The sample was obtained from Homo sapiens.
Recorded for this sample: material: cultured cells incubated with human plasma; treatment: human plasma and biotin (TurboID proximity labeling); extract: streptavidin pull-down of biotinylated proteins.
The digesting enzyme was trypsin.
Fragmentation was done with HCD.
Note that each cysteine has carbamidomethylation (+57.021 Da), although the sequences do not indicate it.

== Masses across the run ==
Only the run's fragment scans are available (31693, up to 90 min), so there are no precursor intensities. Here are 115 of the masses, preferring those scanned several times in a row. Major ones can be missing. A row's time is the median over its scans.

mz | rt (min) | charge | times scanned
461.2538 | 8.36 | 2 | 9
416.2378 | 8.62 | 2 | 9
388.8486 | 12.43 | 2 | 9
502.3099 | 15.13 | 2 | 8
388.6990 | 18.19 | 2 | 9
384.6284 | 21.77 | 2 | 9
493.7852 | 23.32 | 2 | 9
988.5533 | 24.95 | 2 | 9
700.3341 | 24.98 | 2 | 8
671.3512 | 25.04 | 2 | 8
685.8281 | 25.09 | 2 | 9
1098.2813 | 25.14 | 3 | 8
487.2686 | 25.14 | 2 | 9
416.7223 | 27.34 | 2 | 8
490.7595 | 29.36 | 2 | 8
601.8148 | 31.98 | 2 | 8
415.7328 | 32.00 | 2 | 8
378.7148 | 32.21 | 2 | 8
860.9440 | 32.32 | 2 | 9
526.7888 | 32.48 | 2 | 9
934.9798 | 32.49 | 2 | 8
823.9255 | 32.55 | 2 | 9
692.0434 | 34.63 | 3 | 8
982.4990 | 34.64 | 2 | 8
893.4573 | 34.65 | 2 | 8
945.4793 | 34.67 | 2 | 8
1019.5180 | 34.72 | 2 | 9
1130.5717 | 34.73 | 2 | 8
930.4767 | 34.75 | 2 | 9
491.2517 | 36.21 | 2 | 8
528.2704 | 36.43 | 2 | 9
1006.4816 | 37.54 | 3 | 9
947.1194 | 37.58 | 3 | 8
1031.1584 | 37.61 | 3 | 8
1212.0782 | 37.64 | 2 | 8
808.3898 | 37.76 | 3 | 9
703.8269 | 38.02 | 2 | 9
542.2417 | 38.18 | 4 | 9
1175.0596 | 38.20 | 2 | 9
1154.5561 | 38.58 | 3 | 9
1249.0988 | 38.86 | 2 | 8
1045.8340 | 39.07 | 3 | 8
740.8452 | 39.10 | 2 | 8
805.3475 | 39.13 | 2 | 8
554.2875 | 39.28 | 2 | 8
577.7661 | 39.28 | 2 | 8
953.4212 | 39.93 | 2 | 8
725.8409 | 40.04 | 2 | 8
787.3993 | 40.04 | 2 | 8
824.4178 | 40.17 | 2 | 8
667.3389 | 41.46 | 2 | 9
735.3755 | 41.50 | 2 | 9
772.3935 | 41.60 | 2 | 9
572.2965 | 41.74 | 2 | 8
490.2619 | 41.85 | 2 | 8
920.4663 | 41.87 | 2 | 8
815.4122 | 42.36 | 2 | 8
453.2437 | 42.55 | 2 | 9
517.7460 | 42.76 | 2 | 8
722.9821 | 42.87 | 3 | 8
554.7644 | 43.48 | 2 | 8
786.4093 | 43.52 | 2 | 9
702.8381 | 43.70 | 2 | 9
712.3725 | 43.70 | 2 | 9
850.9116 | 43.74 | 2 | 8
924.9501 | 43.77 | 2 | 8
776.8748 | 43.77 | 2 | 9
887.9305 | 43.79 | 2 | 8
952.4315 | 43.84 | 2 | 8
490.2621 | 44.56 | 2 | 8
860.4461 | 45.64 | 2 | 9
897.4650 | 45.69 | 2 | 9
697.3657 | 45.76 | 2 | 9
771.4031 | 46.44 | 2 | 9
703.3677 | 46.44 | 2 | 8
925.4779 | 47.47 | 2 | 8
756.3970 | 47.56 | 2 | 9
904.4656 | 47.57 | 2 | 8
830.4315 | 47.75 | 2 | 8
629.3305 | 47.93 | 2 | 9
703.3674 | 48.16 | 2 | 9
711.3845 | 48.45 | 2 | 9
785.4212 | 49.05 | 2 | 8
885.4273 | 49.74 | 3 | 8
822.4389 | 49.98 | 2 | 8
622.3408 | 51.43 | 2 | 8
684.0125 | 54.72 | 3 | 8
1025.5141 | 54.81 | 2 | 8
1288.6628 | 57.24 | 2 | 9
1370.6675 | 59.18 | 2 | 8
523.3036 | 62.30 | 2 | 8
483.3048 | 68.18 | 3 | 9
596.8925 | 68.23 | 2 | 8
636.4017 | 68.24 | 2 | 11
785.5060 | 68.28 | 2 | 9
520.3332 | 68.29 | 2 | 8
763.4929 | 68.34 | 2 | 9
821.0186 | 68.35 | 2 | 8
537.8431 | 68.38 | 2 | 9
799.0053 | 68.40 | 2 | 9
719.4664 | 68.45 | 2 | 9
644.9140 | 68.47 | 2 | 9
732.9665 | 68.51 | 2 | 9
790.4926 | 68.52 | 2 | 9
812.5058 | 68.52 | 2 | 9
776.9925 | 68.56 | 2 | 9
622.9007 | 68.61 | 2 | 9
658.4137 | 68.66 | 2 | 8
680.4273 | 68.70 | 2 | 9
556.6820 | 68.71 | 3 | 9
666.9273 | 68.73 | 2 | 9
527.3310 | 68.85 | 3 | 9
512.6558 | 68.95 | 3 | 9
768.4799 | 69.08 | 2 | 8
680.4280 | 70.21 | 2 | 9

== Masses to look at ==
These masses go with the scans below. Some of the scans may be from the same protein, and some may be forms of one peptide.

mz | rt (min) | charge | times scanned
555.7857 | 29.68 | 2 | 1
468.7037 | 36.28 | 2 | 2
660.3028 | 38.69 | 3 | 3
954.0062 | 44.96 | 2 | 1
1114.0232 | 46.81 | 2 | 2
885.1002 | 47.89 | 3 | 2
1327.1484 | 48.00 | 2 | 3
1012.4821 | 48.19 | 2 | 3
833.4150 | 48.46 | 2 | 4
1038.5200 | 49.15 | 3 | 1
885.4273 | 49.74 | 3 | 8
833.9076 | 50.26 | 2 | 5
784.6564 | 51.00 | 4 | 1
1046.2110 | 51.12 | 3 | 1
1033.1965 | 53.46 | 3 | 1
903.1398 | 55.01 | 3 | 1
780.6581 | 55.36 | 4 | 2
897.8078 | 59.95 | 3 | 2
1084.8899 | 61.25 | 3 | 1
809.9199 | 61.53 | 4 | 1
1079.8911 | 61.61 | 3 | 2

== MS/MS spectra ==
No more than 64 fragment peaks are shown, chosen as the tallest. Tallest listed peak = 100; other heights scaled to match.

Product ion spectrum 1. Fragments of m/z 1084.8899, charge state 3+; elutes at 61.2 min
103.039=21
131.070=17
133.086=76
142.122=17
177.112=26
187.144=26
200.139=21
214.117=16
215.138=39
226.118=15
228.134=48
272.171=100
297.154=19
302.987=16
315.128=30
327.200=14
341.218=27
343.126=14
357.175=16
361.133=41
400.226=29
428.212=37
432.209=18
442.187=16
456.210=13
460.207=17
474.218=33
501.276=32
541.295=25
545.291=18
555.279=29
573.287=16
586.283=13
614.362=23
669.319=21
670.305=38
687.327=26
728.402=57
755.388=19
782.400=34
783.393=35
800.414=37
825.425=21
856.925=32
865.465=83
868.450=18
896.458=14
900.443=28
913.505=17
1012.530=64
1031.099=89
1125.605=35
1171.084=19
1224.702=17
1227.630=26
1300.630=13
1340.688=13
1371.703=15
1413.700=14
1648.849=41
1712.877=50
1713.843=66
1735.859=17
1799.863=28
Putative peptide: LTGSDVNLLAENLLSPEDM(+15.99)VLFHNLTQPR
ID confidence: 99%
Annotation:
187.144 a2
200.139 int NL-CO
214.117 int VN
215.138 b2
226.118 int QP
228.134 int NL
272.171 y2
315.128 int AEN
327.200 int VNL
341.218 int NLL
357.175 int ENL
361.133 int TGSD
400.226 y3
428.212 int LAEN
456.210 b5-H2O
474.218 b5
501.276 y4
545.291 a6
555.279 b6-H2O
573.287 b6
614.362 y5
669.319 b7-H2O
670.305 b7-NH3
687.327 b7
728.402 y6
782.400 b8-H2O
783.393 b8-NH3
800.414 b8
856.925 y14(2+)
865.465 y7
896.458 b9-NH3
900.443 y15(2+)
913.505 b9
1012.530 y8
1125.605 y9
1224.702 y10
1227.630 b12
1340.688 b13
1371.703 y11
1648.849 y14-CH4SO
1712.877 y14
1799.863 y15

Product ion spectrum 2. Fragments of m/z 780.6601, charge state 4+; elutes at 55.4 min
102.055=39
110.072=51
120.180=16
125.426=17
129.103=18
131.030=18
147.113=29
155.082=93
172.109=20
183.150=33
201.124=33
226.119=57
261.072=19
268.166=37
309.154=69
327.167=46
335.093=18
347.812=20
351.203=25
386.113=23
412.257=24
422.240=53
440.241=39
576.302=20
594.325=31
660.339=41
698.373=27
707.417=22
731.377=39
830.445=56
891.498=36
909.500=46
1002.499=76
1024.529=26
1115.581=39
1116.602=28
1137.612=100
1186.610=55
Putative peptide: LPGATPGLTTVEIVTMSHQALGDVAGRGNEK
ID confidence: 80%
Competing matches: PLGATPGLTTVEIVTMSHQALGDVAGRGNEK (confidence 5%)
The peaks leave doubt about the order of one residue pair.
Annotation (first sequence):
102.055 immonium E
110.072 immonium H
129.103 y1-H2O
147.113 y1
155.082 int PG
183.150 a2
201.124 int TV
226.119 int PGA
268.166 b3
327.167 int PGAT
422.240 b5-H2O
594.325 b7
660.339 y6
707.417 b8
731.377 y7
830.445 y8
891.498 b10-H2O
909.500 b10
1002.499 y10
1115.581 y11
1137.612 b12
1186.610 y12

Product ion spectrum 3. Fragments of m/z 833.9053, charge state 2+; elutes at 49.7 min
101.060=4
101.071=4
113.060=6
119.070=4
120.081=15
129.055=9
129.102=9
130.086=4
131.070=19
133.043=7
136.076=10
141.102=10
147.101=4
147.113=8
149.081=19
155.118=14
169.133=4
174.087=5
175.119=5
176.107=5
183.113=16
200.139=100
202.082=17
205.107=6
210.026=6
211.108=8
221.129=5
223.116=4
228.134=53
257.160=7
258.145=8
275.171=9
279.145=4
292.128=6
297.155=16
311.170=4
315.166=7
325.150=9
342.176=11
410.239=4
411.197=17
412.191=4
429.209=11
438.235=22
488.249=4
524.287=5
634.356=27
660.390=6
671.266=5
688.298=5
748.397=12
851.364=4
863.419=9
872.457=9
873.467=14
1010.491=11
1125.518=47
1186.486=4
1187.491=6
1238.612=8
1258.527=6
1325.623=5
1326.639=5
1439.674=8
Putative peptide: NINSIN(+0.98)FDNPVYQK
ID confidence: 99%
Annotation:
101.071 immonium Q
120.081 immonium F
129.102 y1-H2O
130.086 y1-NH3
136.076 immonium Y
147.113 y1
174.087 int NS-CO
200.139 a2
202.082 int NS
211.108 b2-NH3
228.134 b2
257.160 y2-H2O
258.145 y2-NH3
275.171 y2
292.128 int YQ
297.155 int INS-H2O
311.170 int NPV
315.166 int INS
325.150 b3-NH3
342.176 b3
411.197 b4-H2O
429.209 b4
438.235 y3
488.249 int PVYQ
524.287 b5-H2O
634.356 y5
748.397 y6
863.419 y7
1010.491 y8
1125.518 y9
1238.612 y10
1325.623 y11
1439.674 y12

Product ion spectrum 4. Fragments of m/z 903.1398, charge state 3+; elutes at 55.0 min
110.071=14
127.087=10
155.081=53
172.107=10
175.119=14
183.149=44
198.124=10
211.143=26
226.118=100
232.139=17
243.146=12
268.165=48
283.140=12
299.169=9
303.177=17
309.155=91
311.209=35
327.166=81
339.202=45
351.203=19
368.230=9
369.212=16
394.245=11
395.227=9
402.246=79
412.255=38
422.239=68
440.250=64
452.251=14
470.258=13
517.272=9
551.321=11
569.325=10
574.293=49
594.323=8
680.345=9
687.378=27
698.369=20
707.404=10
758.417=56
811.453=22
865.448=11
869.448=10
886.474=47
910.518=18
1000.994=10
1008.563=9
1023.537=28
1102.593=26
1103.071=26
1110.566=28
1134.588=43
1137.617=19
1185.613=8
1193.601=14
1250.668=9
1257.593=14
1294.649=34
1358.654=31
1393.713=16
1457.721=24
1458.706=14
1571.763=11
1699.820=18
Putative peptide: LPGATPGLTTVEIVTM(+15.99)SHQALGDVAGR
ID confidence: 99%
Annotation:
110.071 immonium H
127.087 int PG-CO
155.081 int PG
175.119 y1
183.149 a2
211.143 b2
226.118 int PGA
232.139 y2
268.165 b3
303.177 y3
311.209 a4
327.166 int PGAT
339.202 b4
369.212 int TPGL
402.246 y4
412.255 a5
422.239 b5-H2O
440.250 b5
470.258 int PGLTT
517.272 y5
569.325 int PGLTTV
574.293 y6
594.323 b7
687.378 y7
707.404 b8
758.417 y8
865.448 y26(3+)
869.448 y9-NH3
886.474 y9
1000.994 y19(2+)
1008.563 b11
1023.537 y10
1102.593 y22-CH4SO(2+)
1110.566 y11
1134.588 y22(2+)
1137.617 b12
1193.601 y12-CH4SO
1257.593 y12
1294.649 y13-CH4SO
1358.654 y13
1393.713 y14-CH4SO
1457.721 y14
1699.820 y16

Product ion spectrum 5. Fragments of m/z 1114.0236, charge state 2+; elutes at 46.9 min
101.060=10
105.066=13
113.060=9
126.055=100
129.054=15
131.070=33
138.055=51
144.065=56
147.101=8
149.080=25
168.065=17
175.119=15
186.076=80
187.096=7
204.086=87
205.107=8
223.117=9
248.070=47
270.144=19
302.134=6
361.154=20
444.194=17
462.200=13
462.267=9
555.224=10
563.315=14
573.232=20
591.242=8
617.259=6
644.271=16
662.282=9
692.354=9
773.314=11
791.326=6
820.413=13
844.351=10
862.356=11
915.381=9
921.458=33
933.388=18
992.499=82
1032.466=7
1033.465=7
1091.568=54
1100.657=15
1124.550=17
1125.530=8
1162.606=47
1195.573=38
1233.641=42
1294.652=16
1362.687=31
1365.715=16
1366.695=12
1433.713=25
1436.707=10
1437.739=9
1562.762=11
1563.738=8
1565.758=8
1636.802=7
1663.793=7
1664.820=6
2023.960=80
Putative peptide: SCLTEAEAAVATQETSTVR with O-linked sugar of composition HexNAc1 (+203.079 Da) (unlocalised)
ID confidence: 90%
Annotation:
138.055 ox HexNAc fragment
144.065 ox HexNAc fragment
168.065 ox HexNAc-2H2O
175.119 y1
186.076 ox HexNAc-H2O
204.086 ox HexNAc
248.070 b2
302.134 int TEA
361.154 b3
444.194 b4-H2O
462.200 b4
462.267 y4
563.315 y5
573.232 b5-H2O
591.242 b5
644.271 b6-H2O
662.282 b6
692.354 y6
773.314 b7-H2O
791.326 b7
820.413 y7
844.351 b8-H2O
862.356 b8
915.381 b9-H2O
921.458 y8
933.388 b9
992.499 y9
1032.466 b10
1033.465 b10 13C
1091.568 y10
1162.606 y11
1233.641 y12
1362.687 y13
1433.713 y14
1562.762 y15
1663.793 y16
2023.960 Y0

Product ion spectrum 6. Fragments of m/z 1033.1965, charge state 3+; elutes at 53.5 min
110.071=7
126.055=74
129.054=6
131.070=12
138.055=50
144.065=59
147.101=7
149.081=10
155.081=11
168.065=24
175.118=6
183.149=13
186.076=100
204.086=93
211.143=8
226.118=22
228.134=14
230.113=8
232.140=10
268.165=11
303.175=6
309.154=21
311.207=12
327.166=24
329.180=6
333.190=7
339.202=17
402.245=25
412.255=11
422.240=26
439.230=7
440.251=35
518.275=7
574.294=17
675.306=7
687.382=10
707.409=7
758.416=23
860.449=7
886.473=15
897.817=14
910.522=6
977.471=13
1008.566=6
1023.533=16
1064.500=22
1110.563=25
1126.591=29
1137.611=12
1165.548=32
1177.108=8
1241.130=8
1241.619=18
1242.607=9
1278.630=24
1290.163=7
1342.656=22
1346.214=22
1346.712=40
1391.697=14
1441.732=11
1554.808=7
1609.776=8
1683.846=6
Putative peptide: LPGATPGLTTVEIVTMSHQALGDVAGR with O-linked sugar of composition HexNAc2 (+406.159 Da); the site is not settled
ID confidence: 90%
Annotation:
110.071 immonium H
138.055 ox HexNAc fragment
144.065 ox HexNAc fragment
155.081 int PG
168.065 ox HexNAc-2H2O
175.118 y1
183.149 a2
186.076 ox HexNAc-H2O
204.086 ox HexNAc
211.143 b2
226.118 int PGA
228.134 int VAG
230.113 int GAT
232.140 y2
268.165 b3
303.175 y3
311.207 a4
327.166 int PGAT
339.202 b4
402.245 y4
412.255 a5
422.240 b5-H2O
440.251 b5
574.294 y6
687.382 y7
707.409 b8
758.416 y8
886.473 y9
897.817 Y0(3+)
1008.566 b11
1023.533 y10
1110.563 y11
1126.591 y22(2+)
1137.611 b12
1177.108 y23(2+)
1241.130 y25(2+)
1241.619 y12
1342.656 y13
1346.214 Y0(2+)
1346.712 Y0(2+) 13C
1441.732 y14
1554.808 y15
1683.846 y16

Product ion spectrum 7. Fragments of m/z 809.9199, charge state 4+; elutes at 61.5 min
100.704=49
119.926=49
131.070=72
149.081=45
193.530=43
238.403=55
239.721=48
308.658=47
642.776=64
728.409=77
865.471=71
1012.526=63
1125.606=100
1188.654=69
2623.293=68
Compared with scan 1, the neutral mass is about 16.00 Da lighter. Recurring here: scan 1's y6, y7, y8 and y9.
Putative peptide: LTGSDVNLLAENLLSPEDMVLFHNLTQPR
ID confidence: 60%
Annotation:
728.409 y6
865.471 y7
1012.526 y8
1125.606 y9
2623.293 b24

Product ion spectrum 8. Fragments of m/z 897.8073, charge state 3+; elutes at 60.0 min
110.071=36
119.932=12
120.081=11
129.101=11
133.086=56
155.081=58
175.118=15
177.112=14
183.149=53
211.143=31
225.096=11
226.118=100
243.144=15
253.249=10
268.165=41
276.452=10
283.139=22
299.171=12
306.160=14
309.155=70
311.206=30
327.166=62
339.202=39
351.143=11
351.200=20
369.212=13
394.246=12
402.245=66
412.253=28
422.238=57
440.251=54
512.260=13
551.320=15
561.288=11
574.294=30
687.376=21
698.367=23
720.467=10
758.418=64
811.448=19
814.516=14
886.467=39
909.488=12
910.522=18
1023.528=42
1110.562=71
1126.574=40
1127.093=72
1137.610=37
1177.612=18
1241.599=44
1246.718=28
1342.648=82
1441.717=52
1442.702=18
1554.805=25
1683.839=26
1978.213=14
Compared with scan 4, this peptide measures about 16.00 Da lighter. The peaks in common include that scan's y1, y4, y6, y7, y8, y9, y10 and y11. Shifted by that mass, divided by the ion's charge: scan 4's y12 to 1241.599, y13 to 1342.648, y14 to 1441.717, y16 to 1683.839, y22(2+) to 1126.574.
Putative peptide: LPGATPGLTTVEIVTMSHQALGDVAGR
ID confidence: 98%
Annotation:
110.071 immonium H
155.081 int PG
175.118 y1
183.149 a2
211.143 b2
225.096 int SH
226.118 int PGA
268.165 b3
311.206 a4
327.166 int PGAT
339.202 b4
369.212 int TPGL
402.245 y4
412.253 a5
422.238 b5-H2O
440.251 b5
574.294 y6
687.376 y7
758.418 y8
886.467 y9
1023.528 y10
1110.562 y11
1126.574 y22(2+)
1137.610 b12
1241.599 y12
1342.648 y13
1441.717 y14
1554.805 y15
1683.839 y16

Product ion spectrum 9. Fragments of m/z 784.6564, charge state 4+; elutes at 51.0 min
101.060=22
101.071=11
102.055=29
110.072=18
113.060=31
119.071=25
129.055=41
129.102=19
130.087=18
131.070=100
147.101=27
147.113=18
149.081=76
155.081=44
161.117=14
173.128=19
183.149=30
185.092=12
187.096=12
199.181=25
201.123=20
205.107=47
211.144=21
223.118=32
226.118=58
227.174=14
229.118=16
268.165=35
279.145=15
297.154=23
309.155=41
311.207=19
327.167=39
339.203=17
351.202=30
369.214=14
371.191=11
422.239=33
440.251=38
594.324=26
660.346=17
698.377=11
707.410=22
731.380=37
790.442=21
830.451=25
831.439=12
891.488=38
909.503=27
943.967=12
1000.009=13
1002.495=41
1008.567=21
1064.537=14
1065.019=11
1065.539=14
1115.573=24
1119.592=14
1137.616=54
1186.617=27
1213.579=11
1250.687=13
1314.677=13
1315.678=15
Against scan 4, this peptide measures about 428.20 Da heavier. Shared peaks include that scan's b2, b3, b4, b5, b7, b8, b11 and b12. Moved by the same mass: that scan's y2 to 660.346 (y6 here), y3 to 731.380 (y7 here), y4 to 830.451 (y8 here), y6 to 1002.495 (y10 here), y7 to 1115.573 (y11 here).
Putative peptide: LPGATPGLTTVEIVTM(+15.99)SHQALGDVAGRGNEK
ID confidence: 85%
Competing matches: PLGATPGLTTVEIVTM(+15.99)SHQALGDVAGRGNEK (confidence 15%)
The peaks leave doubt about the order of one residue pair.
Annotation (first sequence):
101.071 immonium Q
102.055 immonium E
110.072 immonium H
129.102 y1-H2O
130.087 y1-NH3
147.113 y1
155.081 int PG
173.128 int TV-CO
183.149 a2
201.123 int TV
211.144 b2
226.118 int PGA
229.118 int VE
268.165 b3
311.207 a4
327.167 int PGAT
339.203 b4
369.214 int TPGL
422.239 b5-H2O
440.251 b5
594.324 b7
660.346 y6
707.410 b8
731.380 y7
790.442 b9-H2O
830.451 y8
891.488 b10-H2O
909.503 b10
1000.009 y19(2+)
1002.495 y10
1008.567 b11
1115.573 y11
1137.616 b12
1186.617 y12
1314.677 y13
1315.678 y13 13C

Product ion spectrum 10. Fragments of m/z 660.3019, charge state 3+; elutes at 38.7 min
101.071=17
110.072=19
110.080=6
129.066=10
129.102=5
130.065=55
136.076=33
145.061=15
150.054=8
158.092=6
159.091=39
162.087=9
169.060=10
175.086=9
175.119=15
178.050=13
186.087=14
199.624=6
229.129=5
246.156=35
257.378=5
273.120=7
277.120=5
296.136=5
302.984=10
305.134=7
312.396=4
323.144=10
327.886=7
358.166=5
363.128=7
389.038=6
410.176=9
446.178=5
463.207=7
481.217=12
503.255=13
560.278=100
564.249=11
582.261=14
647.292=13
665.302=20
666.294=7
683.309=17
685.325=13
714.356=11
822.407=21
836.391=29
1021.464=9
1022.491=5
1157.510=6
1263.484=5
Putative peptide: not identified

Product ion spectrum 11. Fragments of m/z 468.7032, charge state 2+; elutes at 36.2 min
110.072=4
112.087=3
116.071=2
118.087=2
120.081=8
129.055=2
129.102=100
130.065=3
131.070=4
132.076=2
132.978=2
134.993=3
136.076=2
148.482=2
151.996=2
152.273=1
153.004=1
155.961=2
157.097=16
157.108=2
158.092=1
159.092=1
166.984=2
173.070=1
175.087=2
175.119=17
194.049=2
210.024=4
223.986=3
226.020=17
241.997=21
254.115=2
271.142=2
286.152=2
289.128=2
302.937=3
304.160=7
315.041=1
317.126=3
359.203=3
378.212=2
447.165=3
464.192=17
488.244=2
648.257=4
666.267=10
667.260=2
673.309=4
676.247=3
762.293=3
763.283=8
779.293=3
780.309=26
Putative peptide: GVNW(+15.99)CER
ID confidence: 90%
Annotation:
112.087 immonium R-NH3
129.102 a2
157.097 b2
157.108 y1-H2O
158.092 y1-NH3
159.092 immonium W
175.119 y1
254.115 b3-NH3
271.142 b3
286.152 y2-H2O
289.128 int NW(+15.99)-CO
304.160 y2
317.126 int NW(+15.99)
447.165 y3-NH3
464.192 y3
648.257 y4-H2O
666.267 y4
762.293 b6
763.283 y5-NH3
780.309 y5

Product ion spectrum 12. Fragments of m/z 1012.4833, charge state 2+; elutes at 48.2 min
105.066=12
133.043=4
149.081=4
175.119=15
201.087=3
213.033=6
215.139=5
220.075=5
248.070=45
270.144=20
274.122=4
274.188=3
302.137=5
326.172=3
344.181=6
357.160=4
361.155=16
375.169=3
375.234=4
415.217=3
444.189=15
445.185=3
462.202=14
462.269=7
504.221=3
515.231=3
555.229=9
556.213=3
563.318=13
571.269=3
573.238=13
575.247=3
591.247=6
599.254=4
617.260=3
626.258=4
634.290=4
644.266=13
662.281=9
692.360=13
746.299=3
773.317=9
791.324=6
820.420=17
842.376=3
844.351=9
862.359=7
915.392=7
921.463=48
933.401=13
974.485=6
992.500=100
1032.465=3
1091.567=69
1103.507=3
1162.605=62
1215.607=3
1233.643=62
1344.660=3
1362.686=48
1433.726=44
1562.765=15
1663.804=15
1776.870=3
Putative peptide: SCLTEAEAAVATQETSTVR
ID confidence: 99%
Annotation:
133.043 immonium C(cam)
175.119 y1
201.087 int EA
215.139 int LT
220.075 a2
248.070 b2
274.122 int CL
274.188 y2
302.137 int TEA
326.172 int LTE-H2O
344.181 int LTE
357.160 int CLT-H2O
361.155 b3
375.169 int CLT
375.234 y3
415.217 int LTEA
444.189 b4-H2O
462.202 b4
462.269 y4
563.318 y5
573.238 b5-H2O
591.247 b5
634.290 a6
644.266 b6-H2O
662.281 b6
692.360 y6
773.317 b7-H2O
791.324 b7
820.420 y7
844.351 b8-H2O
862.359 b8
915.392 b9-H2O
921.463 y8
933.401 b9
974.485 y9-H2O
992.500 y9
1032.465 b10
1091.567 y10
1103.507 b11
1162.605 y11
1233.643 y12
1344.660 y13-H2O
1362.686 y13
1433.726 y14
1562.765 y15
1663.804 y16

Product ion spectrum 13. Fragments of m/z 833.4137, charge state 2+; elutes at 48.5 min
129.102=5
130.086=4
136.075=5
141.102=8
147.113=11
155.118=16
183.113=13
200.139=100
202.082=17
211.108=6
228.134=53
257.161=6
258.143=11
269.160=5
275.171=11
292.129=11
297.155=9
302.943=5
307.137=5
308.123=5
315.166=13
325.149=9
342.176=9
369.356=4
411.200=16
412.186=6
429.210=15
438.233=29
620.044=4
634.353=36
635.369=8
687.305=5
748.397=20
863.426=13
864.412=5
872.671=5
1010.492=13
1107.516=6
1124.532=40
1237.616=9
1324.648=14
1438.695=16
Against scan 3, this peptide measures about 0.98 Da lighter. Recurring here: scan 3's b4, y1, y2, y3, y5, y6, y7 and y8. Shifted by that mass: that scan's y9 to 1124.532, y10 to 1237.616, y11 to 1324.648, y12 to 1438.695.
Putative peptide: NINSINFDNPVYQK
ID confidence: 99%
Annotation:
129.102 y1-H2O
130.086 y1-NH3
136.075 immonium Y
147.113 y1
200.139 a2
202.082 int NS
211.108 b2-NH3
228.134 b2
257.161 y2-H2O
258.143 y2-NH3
275.171 y2
292.129 int YQ
297.155 int INS-H2O
315.166 int INS
325.149 b3-NH3
342.176 b3
411.200 b4-H2O
412.186 b4-NH3
429.210 b4
438.233 y3
634.353 y5
748.397 y6
863.426 y7
1010.492 y8
1107.516 y9-NH3
1124.532 y9
1237.616 y10
1324.648 y11
1438.695 y12

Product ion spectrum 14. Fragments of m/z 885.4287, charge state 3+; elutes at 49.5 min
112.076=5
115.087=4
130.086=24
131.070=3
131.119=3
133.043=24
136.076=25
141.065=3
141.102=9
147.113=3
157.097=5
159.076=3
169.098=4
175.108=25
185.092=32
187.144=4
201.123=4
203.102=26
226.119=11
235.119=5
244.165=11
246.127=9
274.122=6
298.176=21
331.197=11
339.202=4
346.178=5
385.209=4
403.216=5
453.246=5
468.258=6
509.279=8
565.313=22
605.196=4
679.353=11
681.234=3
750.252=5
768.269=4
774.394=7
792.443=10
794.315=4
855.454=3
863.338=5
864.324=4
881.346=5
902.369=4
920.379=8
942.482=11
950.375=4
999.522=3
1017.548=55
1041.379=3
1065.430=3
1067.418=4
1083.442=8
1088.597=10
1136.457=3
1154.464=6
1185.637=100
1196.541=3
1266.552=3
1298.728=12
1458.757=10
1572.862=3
Putative peptide: TTLSN(+0.98)GGCQYLCLPAPQINPHSPK
ID confidence: 85%
Competing matches: TTLSNGGCQ(+0.98)YLCLPAPQINPHSPK (confidence 10%)
Too few site-determining ions to place the modification firmly.
Annotation (first sequence):
130.086 y1-NH3
133.043 immonium C(cam)
136.076 immonium Y
141.102 int PA-CO
147.113 y1
157.097 y3-H2O(2+)
169.098 int PA
175.108 a2
185.092 b2-H2O
201.123 int LS
203.102 b2
226.119 y4-NH3(2+)
235.119 int PH
244.165 y2
246.127 int LC-CO
274.122 int LC
298.176 b3-H2O
331.197 y3
339.202 int PQI
385.209 b4-H2O
403.216 b4
453.246 int PQIN
468.258 y4
509.279 y9(2+)
565.313 y5
679.353 y6
792.443 y7
902.369 b9-H2O
920.379 b9
1017.548 y9
1065.430 b10-H2O
1083.442 b10
1088.597 y10
1185.637 y11
1196.541 b11
1298.728 y12
1458.757 y13

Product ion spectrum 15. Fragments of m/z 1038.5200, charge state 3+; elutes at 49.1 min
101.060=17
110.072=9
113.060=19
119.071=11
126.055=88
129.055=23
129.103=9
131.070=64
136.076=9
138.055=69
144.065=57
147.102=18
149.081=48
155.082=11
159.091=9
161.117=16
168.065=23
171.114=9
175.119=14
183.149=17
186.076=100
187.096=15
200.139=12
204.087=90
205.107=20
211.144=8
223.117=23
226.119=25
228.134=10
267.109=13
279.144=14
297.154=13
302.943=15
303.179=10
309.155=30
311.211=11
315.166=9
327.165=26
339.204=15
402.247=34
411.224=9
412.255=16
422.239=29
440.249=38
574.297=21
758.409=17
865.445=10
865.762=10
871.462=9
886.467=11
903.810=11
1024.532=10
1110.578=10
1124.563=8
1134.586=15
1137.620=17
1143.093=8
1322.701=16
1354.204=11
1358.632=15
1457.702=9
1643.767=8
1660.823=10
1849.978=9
Putative peptide: LPGATPGLTTVEIVTM(+15.99)SHQALGDVAGR, carrying O-linked sugar of composition HexNAc2 (+406.159 Da) at an undetermined site
ID confidence: 90%
Annotation:
110.072 immonium H
138.055 ox HexNAc fragment
144.065 ox HexNAc fragment
155.082 int PG
168.065 ox HexNAc-2H2O
171.114 int GL
175.119 y1
183.149 a2
186.076 ox HexNAc-H2O
204.087 ox HexNAc
211.144 b2
226.119 int PGA
228.134 int VAG
303.179 y3
327.165 int PGAT
339.204 b4
402.247 y4
412.255 a5
422.239 b5-H2O
440.249 b5
574.297 y6
758.409 y8
865.445 y26(3+)
886.467 y9
1110.578 y11
1134.586 y22(2+)
1137.620 b12
1354.204 Y0(2+)
1358.632 y13
1457.702 y14

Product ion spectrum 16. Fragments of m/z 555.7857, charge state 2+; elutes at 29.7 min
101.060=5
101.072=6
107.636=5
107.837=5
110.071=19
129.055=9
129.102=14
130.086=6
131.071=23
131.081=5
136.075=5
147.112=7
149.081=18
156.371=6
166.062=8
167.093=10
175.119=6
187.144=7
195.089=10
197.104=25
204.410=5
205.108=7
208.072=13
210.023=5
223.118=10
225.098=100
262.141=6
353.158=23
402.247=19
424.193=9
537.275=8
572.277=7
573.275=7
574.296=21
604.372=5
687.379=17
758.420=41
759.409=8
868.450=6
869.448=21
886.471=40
Compared with scan 8, this peptide measures about 1580.84 Da lighter. Shared peaks include scan 8's y1, y4, y6, y7, y8 and y9.
Putative peptide: SHQALGDVAGR
ID confidence: 99%
Annotation:
101.072 immonium Q
110.071 immonium H
175.119 y1
197.104 a2
225.098 b2
353.158 b3
402.247 y4
424.193 b4
537.275 b5
574.296 y6
687.379 y7
758.420 y8
868.450 y9-H2O
869.448 y9-NH3
886.471 y9

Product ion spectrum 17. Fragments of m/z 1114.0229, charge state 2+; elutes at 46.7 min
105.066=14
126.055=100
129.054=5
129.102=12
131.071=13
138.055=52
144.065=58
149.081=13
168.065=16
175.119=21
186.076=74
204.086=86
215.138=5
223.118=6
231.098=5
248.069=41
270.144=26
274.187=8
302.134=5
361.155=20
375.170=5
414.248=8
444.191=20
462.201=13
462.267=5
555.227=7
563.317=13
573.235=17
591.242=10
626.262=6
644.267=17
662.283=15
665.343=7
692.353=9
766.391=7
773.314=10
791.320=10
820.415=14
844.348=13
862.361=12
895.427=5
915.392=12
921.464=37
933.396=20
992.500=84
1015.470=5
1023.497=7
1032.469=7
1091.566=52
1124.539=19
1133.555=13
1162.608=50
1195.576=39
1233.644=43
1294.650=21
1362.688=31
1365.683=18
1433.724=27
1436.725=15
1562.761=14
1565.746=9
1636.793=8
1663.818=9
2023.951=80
Putative peptide: SCLTEAEAAVATQETSTVR with O-linked sugar of composition HexNAc1 (+203.079 Da) (unlocalised)
ID confidence: 90%
Annotation:
138.055 ox HexNAc fragment
144.065 ox HexNAc fragment
168.065 ox HexNAc-2H2O
175.119 y1
186.076 ox HexNAc-H2O
204.086 ox HexNAc
215.138 int LT
231.098 int TE
248.069 b2
274.187 y2
302.134 int TEA
361.155 b3
375.170 int CLT
444.191 b4-H2O
462.201 b4
462.267 y4
563.317 y5
573.235 b5-H2O
591.242 b5
644.267 b6-H2O
662.283 b6
692.353 y6
773.314 b7-H2O
791.320 b7
820.415 y7
844.348 b8-H2O
862.361 b8
915.392 b9-H2O
921.464 y8
933.396 b9
992.500 y9
1032.469 b10
1091.566 y10
1162.608 y11
1233.644 y12
1362.688 y13
1433.724 y14
1562.761 y15
1663.818 y16
2023.951 Y0

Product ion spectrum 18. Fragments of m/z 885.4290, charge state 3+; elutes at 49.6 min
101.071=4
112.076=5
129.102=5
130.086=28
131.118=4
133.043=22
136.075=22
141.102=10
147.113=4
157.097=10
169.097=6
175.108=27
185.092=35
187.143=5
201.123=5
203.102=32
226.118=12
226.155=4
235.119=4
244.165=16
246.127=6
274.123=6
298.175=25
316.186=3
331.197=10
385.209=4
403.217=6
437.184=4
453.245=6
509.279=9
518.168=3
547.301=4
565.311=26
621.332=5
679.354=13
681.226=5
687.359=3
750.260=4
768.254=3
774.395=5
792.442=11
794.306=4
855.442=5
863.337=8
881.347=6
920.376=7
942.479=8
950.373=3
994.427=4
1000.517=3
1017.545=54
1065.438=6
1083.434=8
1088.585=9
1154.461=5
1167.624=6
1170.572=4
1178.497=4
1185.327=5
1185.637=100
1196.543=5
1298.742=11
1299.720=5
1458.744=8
The same precursor as scan 14 and at about the same time. Recurring here: scan 14's y6, y7, y9, y9(2+), y10, y11, y12 and y13.
Putative peptide: TTLSN(+0.98)GGCQYLCLPAPQINPHSPK
ID confidence: 90%
Competing matches: TTLSNGGCQ(+0.98)YLCLPAPQINPHSPK (confidence 5%)
Too few site-determining ions to place the modification firmly.
Annotation (first sequence):
101.071 immonium Q
129.102 y1-H2O
130.086 y1-NH3
133.043 immonium C(cam)
136.075 immonium Y
141.102 int PA-CO
147.113 y1
157.097 y3-H2O(2+)
169.097 int PA
175.108 a2
185.092 b2-H2O
201.123 int LS
203.102 b2
226.118 y4-NH3(2+)
226.155 y2-H2O
235.119 int PH
244.165 y2
246.127 int LC-CO
274.123 int LC
298.175 b3-H2O
316.186 b3
331.197 y3
385.209 b4-H2O
403.217 b4
437.184 int YLC
453.245 int PQIN
509.279 y9(2+)
547.301 y5-H2O
565.311 y5
621.332 int PAPQIN
679.354 y6
687.359 int PQINPH
792.442 y7
920.376 b9
1000.517 y9-NH3
1017.545 y9
1065.438 b10-H2O
1083.434 b10
1088.585 y10
1167.624 y11-H2O
1178.497 b11-H2O
1185.637 y11
1196.543 b11
1298.742 y12
1458.744 y13

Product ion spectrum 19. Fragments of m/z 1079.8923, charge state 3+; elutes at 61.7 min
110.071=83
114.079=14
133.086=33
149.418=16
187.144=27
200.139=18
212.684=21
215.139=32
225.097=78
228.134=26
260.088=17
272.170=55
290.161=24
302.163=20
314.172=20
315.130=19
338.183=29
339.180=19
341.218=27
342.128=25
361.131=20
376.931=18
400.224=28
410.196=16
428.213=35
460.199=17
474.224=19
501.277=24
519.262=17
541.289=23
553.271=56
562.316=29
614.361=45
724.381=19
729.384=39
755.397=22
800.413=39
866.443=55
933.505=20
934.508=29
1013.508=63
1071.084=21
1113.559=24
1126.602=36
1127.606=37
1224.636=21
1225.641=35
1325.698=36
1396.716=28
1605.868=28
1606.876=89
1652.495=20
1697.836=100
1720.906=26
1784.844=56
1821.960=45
Compared with scan 1, this peptide measures about 14.99 Da lighter. Shared peaks include scan 1's b2, b5, b8, y2, y3, y4 and y5. Moved by the same mass: that scan's y15 to 1784.844.
Putative peptide: LTGSDVNLLAENLLSPEDMVLFHN(+0.98)LTQPR
ID confidence: 99%
Annotation:
110.071 immonium H
187.144 a2
215.139 b2
260.088 int GSD
272.170 y2
314.172 int LAE
315.130 int AEN
341.218 int NLL
342.128 int PED
361.131 int TGSD
400.224 y3
428.213 int LAEN
474.224 b5
501.277 y4
614.361 y5
729.384 y6
800.413 b8
866.443 y7
1013.508 y8
1113.559 b11
1126.602 y9
1127.606 y9 13C
1697.836 y14
1784.844 y15

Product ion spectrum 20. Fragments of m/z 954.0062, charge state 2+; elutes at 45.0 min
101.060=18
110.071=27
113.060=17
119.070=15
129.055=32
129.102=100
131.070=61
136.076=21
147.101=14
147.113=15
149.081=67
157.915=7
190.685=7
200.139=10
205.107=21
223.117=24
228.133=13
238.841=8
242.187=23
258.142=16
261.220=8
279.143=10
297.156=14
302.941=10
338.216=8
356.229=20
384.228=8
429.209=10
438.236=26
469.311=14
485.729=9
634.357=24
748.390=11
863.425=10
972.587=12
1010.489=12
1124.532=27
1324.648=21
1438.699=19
Relative to scan 13, this peptide measures about 241.19 Da heavier. Shared peaks include scan 13's y3, y5, y6, y7, y8, y9, y11 and y12. Moved by the same mass: scan 13's b2 to 469.311 (b4 here).
Putative peptide: LKNINSINFDNPVYQK
ID confidence: 99%
Annotation:
129.102 y1-H2O
136.076 immonium Y
147.113 y1
242.187 b2
258.142 y2-NH3
338.216 b3-H2O
356.229 b3
429.209 int NINS
438.236 y3
469.311 b4
634.357 y5
748.390 y6
863.425 y7
1010.489 y8
1124.532 y9
1324.648 y11
1438.699 y12

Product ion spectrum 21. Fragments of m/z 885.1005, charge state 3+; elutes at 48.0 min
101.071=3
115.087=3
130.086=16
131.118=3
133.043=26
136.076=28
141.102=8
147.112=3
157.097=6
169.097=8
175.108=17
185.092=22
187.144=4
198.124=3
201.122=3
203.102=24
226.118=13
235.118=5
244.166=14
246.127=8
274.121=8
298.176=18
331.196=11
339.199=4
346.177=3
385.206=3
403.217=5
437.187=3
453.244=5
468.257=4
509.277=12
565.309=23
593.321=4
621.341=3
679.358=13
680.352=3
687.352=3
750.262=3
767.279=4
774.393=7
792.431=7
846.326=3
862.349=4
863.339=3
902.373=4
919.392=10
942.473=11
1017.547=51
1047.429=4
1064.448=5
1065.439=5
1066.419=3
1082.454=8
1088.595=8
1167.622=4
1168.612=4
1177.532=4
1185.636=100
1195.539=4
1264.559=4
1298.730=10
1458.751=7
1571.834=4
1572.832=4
Relative to scan 14, the neutral mass is about 0.98 Da lighter. Shared peaks include scan 14's y5, y6, y7, y9, y9(2+), y11, y12 and y13. Moved by the same mass: that scan's b9 to 919.392, b10 to 1082.454, b11 to 1195.539.
Putative peptide: TTLSNGGCQYLCLPAPQINPHSPK
ID confidence: 99%
Annotation:
101.071 immonium Q
130.086 y1-NH3
133.043 immonium C(cam)
136.076 immonium Y
141.102 int PA-CO
147.112 y1
157.097 y3-H2O(2+)
169.097 int PA
175.108 a2
185.092 b2-H2O
201.122 int LS
203.102 b2
226.118 y4-NH3(2+)
235.118 int PH
244.166 y2
246.127 int LC-CO
274.121 int LC
298.176 b3-H2O
331.196 y3
385.206 b4-H2O
403.217 b4
437.187 int YLC
453.244 int PQIN
468.257 y4
509.277 y9(2+)
565.309 y5
593.321 y11(2+)
679.358 y6
687.352 int PQINPH
792.431 y7
902.373 b9-NH3
919.392 b9
1017.547 y9
1064.448 b10-H2O
1065.439 b10-NH3
1082.454 b10
1167.622 y11-H2O
1168.612 y11-NH3
1177.532 b11-H2O
1185.636 y11
1195.539 b11
1298.730 y12
1458.751 y13
1571.834 y14
1572.832 y14 13C

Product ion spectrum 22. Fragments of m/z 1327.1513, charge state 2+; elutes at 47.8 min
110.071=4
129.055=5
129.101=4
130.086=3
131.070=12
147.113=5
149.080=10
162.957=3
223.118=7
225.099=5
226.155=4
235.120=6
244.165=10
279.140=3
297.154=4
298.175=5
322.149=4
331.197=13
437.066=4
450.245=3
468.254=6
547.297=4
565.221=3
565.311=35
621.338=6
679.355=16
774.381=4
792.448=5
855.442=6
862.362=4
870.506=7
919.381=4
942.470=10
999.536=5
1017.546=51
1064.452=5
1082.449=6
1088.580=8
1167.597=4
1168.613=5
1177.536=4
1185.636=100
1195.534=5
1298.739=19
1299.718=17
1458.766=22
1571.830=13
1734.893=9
Same neutral mass as scan 21, in a different charge state and at about the same time. Recurring here: that scan's y5, y6, y7, y9, y11, y12, y13 and y14.
Putative peptide: TTLSNGGCQYLCLPAPQINPHSPK
ID confidence: 99%
Annotation:
110.071 immonium H
129.101 y1-H2O
130.086 y1-NH3
147.113 y1
225.099 int HS
226.155 y2-H2O
235.120 int PH
244.165 y2
297.154 int APQ
298.175 b3-H2O
322.149 int PHS
331.197 y3
450.245 y4-H2O
468.254 y4
547.297 y5-H2O
565.311 y5
621.338 int PAPQIN
679.355 y6
792.448 y7
919.381 b9
999.536 y9-H2O
1017.546 y9
1064.452 b10-H2O
1082.449 b10
1088.580 y10
1168.613 y11-NH3
1177.536 b11-H2O
1185.636 y11
1195.534 b11
1298.739 y12
1458.766 y13
1571.830 y14
1734.893 y15

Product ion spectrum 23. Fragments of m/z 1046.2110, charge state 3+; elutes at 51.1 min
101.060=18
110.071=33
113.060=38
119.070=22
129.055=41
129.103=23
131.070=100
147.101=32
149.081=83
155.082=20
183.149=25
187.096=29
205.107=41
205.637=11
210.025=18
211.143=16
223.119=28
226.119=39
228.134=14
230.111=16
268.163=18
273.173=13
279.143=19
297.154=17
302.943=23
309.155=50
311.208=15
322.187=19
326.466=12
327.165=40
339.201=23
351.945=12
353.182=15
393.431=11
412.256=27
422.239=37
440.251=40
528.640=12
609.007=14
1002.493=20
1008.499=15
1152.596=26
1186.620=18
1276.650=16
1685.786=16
Putative peptide: LPGATPGLTTVEIVTM(+15.99)SHQALGDVAGRGNEK via the M+1 peak
ID confidence: 45%
Competing matches: LPGATP(+15.99)GLTTVEIVTMSHQALGDVAGRGNEK via the M+1 peak (confidence 10%)
Too few site-determining ions to place the modification firmly.
Annotation (first sequence):
110.071 immonium H
129.103 y1-H2O
183.149 a2
211.143 b2
226.119 int PGA
228.134 int VAG
230.111 int GAT
268.163 b3
311.208 a4
327.165 int PGAT
339.201 b4
412.256 a5
422.239 b5-H2O
440.251 b5
1002.493 y10
1186.620 y12
1685.786 y16

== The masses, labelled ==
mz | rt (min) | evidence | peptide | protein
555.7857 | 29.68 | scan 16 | SHQALGDVAGR | LDLR
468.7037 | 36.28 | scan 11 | GVNW(+15.99)CER | LDLR
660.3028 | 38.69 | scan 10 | not assigned | -
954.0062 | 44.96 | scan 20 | LKNINSINFDNPVYQK | LDLR
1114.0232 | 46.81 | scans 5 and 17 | SCLTEAEAAVATQETSTVR plus O-linked sugar of composition HexNAc1 (+203.079 Da), site not determined | LDLR
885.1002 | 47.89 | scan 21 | TTLSNGGCQYLCLPAPQINPHSPK | LDLR
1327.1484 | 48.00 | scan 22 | TTLSNGGCQYLCLPAPQINPHSPK | LDLR
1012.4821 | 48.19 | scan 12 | SCLTEAEAAVATQETSTVR | LDLR
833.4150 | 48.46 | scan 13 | NINSINFDNPVYQK | LDLR
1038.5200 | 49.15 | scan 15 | LPGATPGLTTVEIVTM(+15.99)SHQALGDVAGR, carrying O-linked sugar of composition HexNAc2 (+406.159 Da) at an undetermined site | LDLR
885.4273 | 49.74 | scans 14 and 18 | TTLSN(+0.98)GGCQYLCLPAPQINPHSPK (site uncertain) | LDLR
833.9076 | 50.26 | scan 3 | NINSIN(+0.98)FDNPVYQK | LDLR
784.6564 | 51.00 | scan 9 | LPGATPGLTTVEIVTM(+15.99)SHQALGDVAGRGNEK | LDLR
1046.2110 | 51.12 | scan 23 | LPGATPGLTTVEIVTM(+15.99)SHQALGDVAGRGNEK via the M+1 peak (only a guess) | LDLR, if the peptide is right
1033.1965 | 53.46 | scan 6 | LPGATPGLTTVEIVTMSHQALGDVAGR and O-linked sugar of composition HexNAc2 (+406.159 Da), position not fixed by the fragments | LDLR
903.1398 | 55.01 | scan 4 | LPGATPGLTTVEIVTM(+15.99)SHQALGDVAGR | LDLR
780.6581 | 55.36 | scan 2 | LPGATPGLTTVEIVTMSHQALGDVAGRGNEK (uncertain) | LDLR, if the peptide is right
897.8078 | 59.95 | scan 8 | LPGATPGLTTVEIVTMSHQALGDVAGR | LDLR
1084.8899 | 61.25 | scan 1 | LTGSDVNLLAENLLSPEDM(+15.99)VLFHNLTQPR | LDLR
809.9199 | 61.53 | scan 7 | LTGSDVNLLAENLLSPEDMVLFHNLTQPR (uncertain) | LDLR, if the peptide is right
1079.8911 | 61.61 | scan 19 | LTGSDVNLLAENLLSPEDMVLFHN(+0.98)LTQPR | LDLR

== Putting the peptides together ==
- Scans 1, 3, 4, 5, 6, 8, 9, 11, 12, 13, 14, 15, 16, 17, 18, 19, 20, 21 and 22: 9 peptides of Low-density lipoprotein receptor (LDLR, P01130). These scans cover residues 634-693, 710-728, 752-782 and 815-830 of its 860 residues. Scans 2, 7 and 23 may belong here too.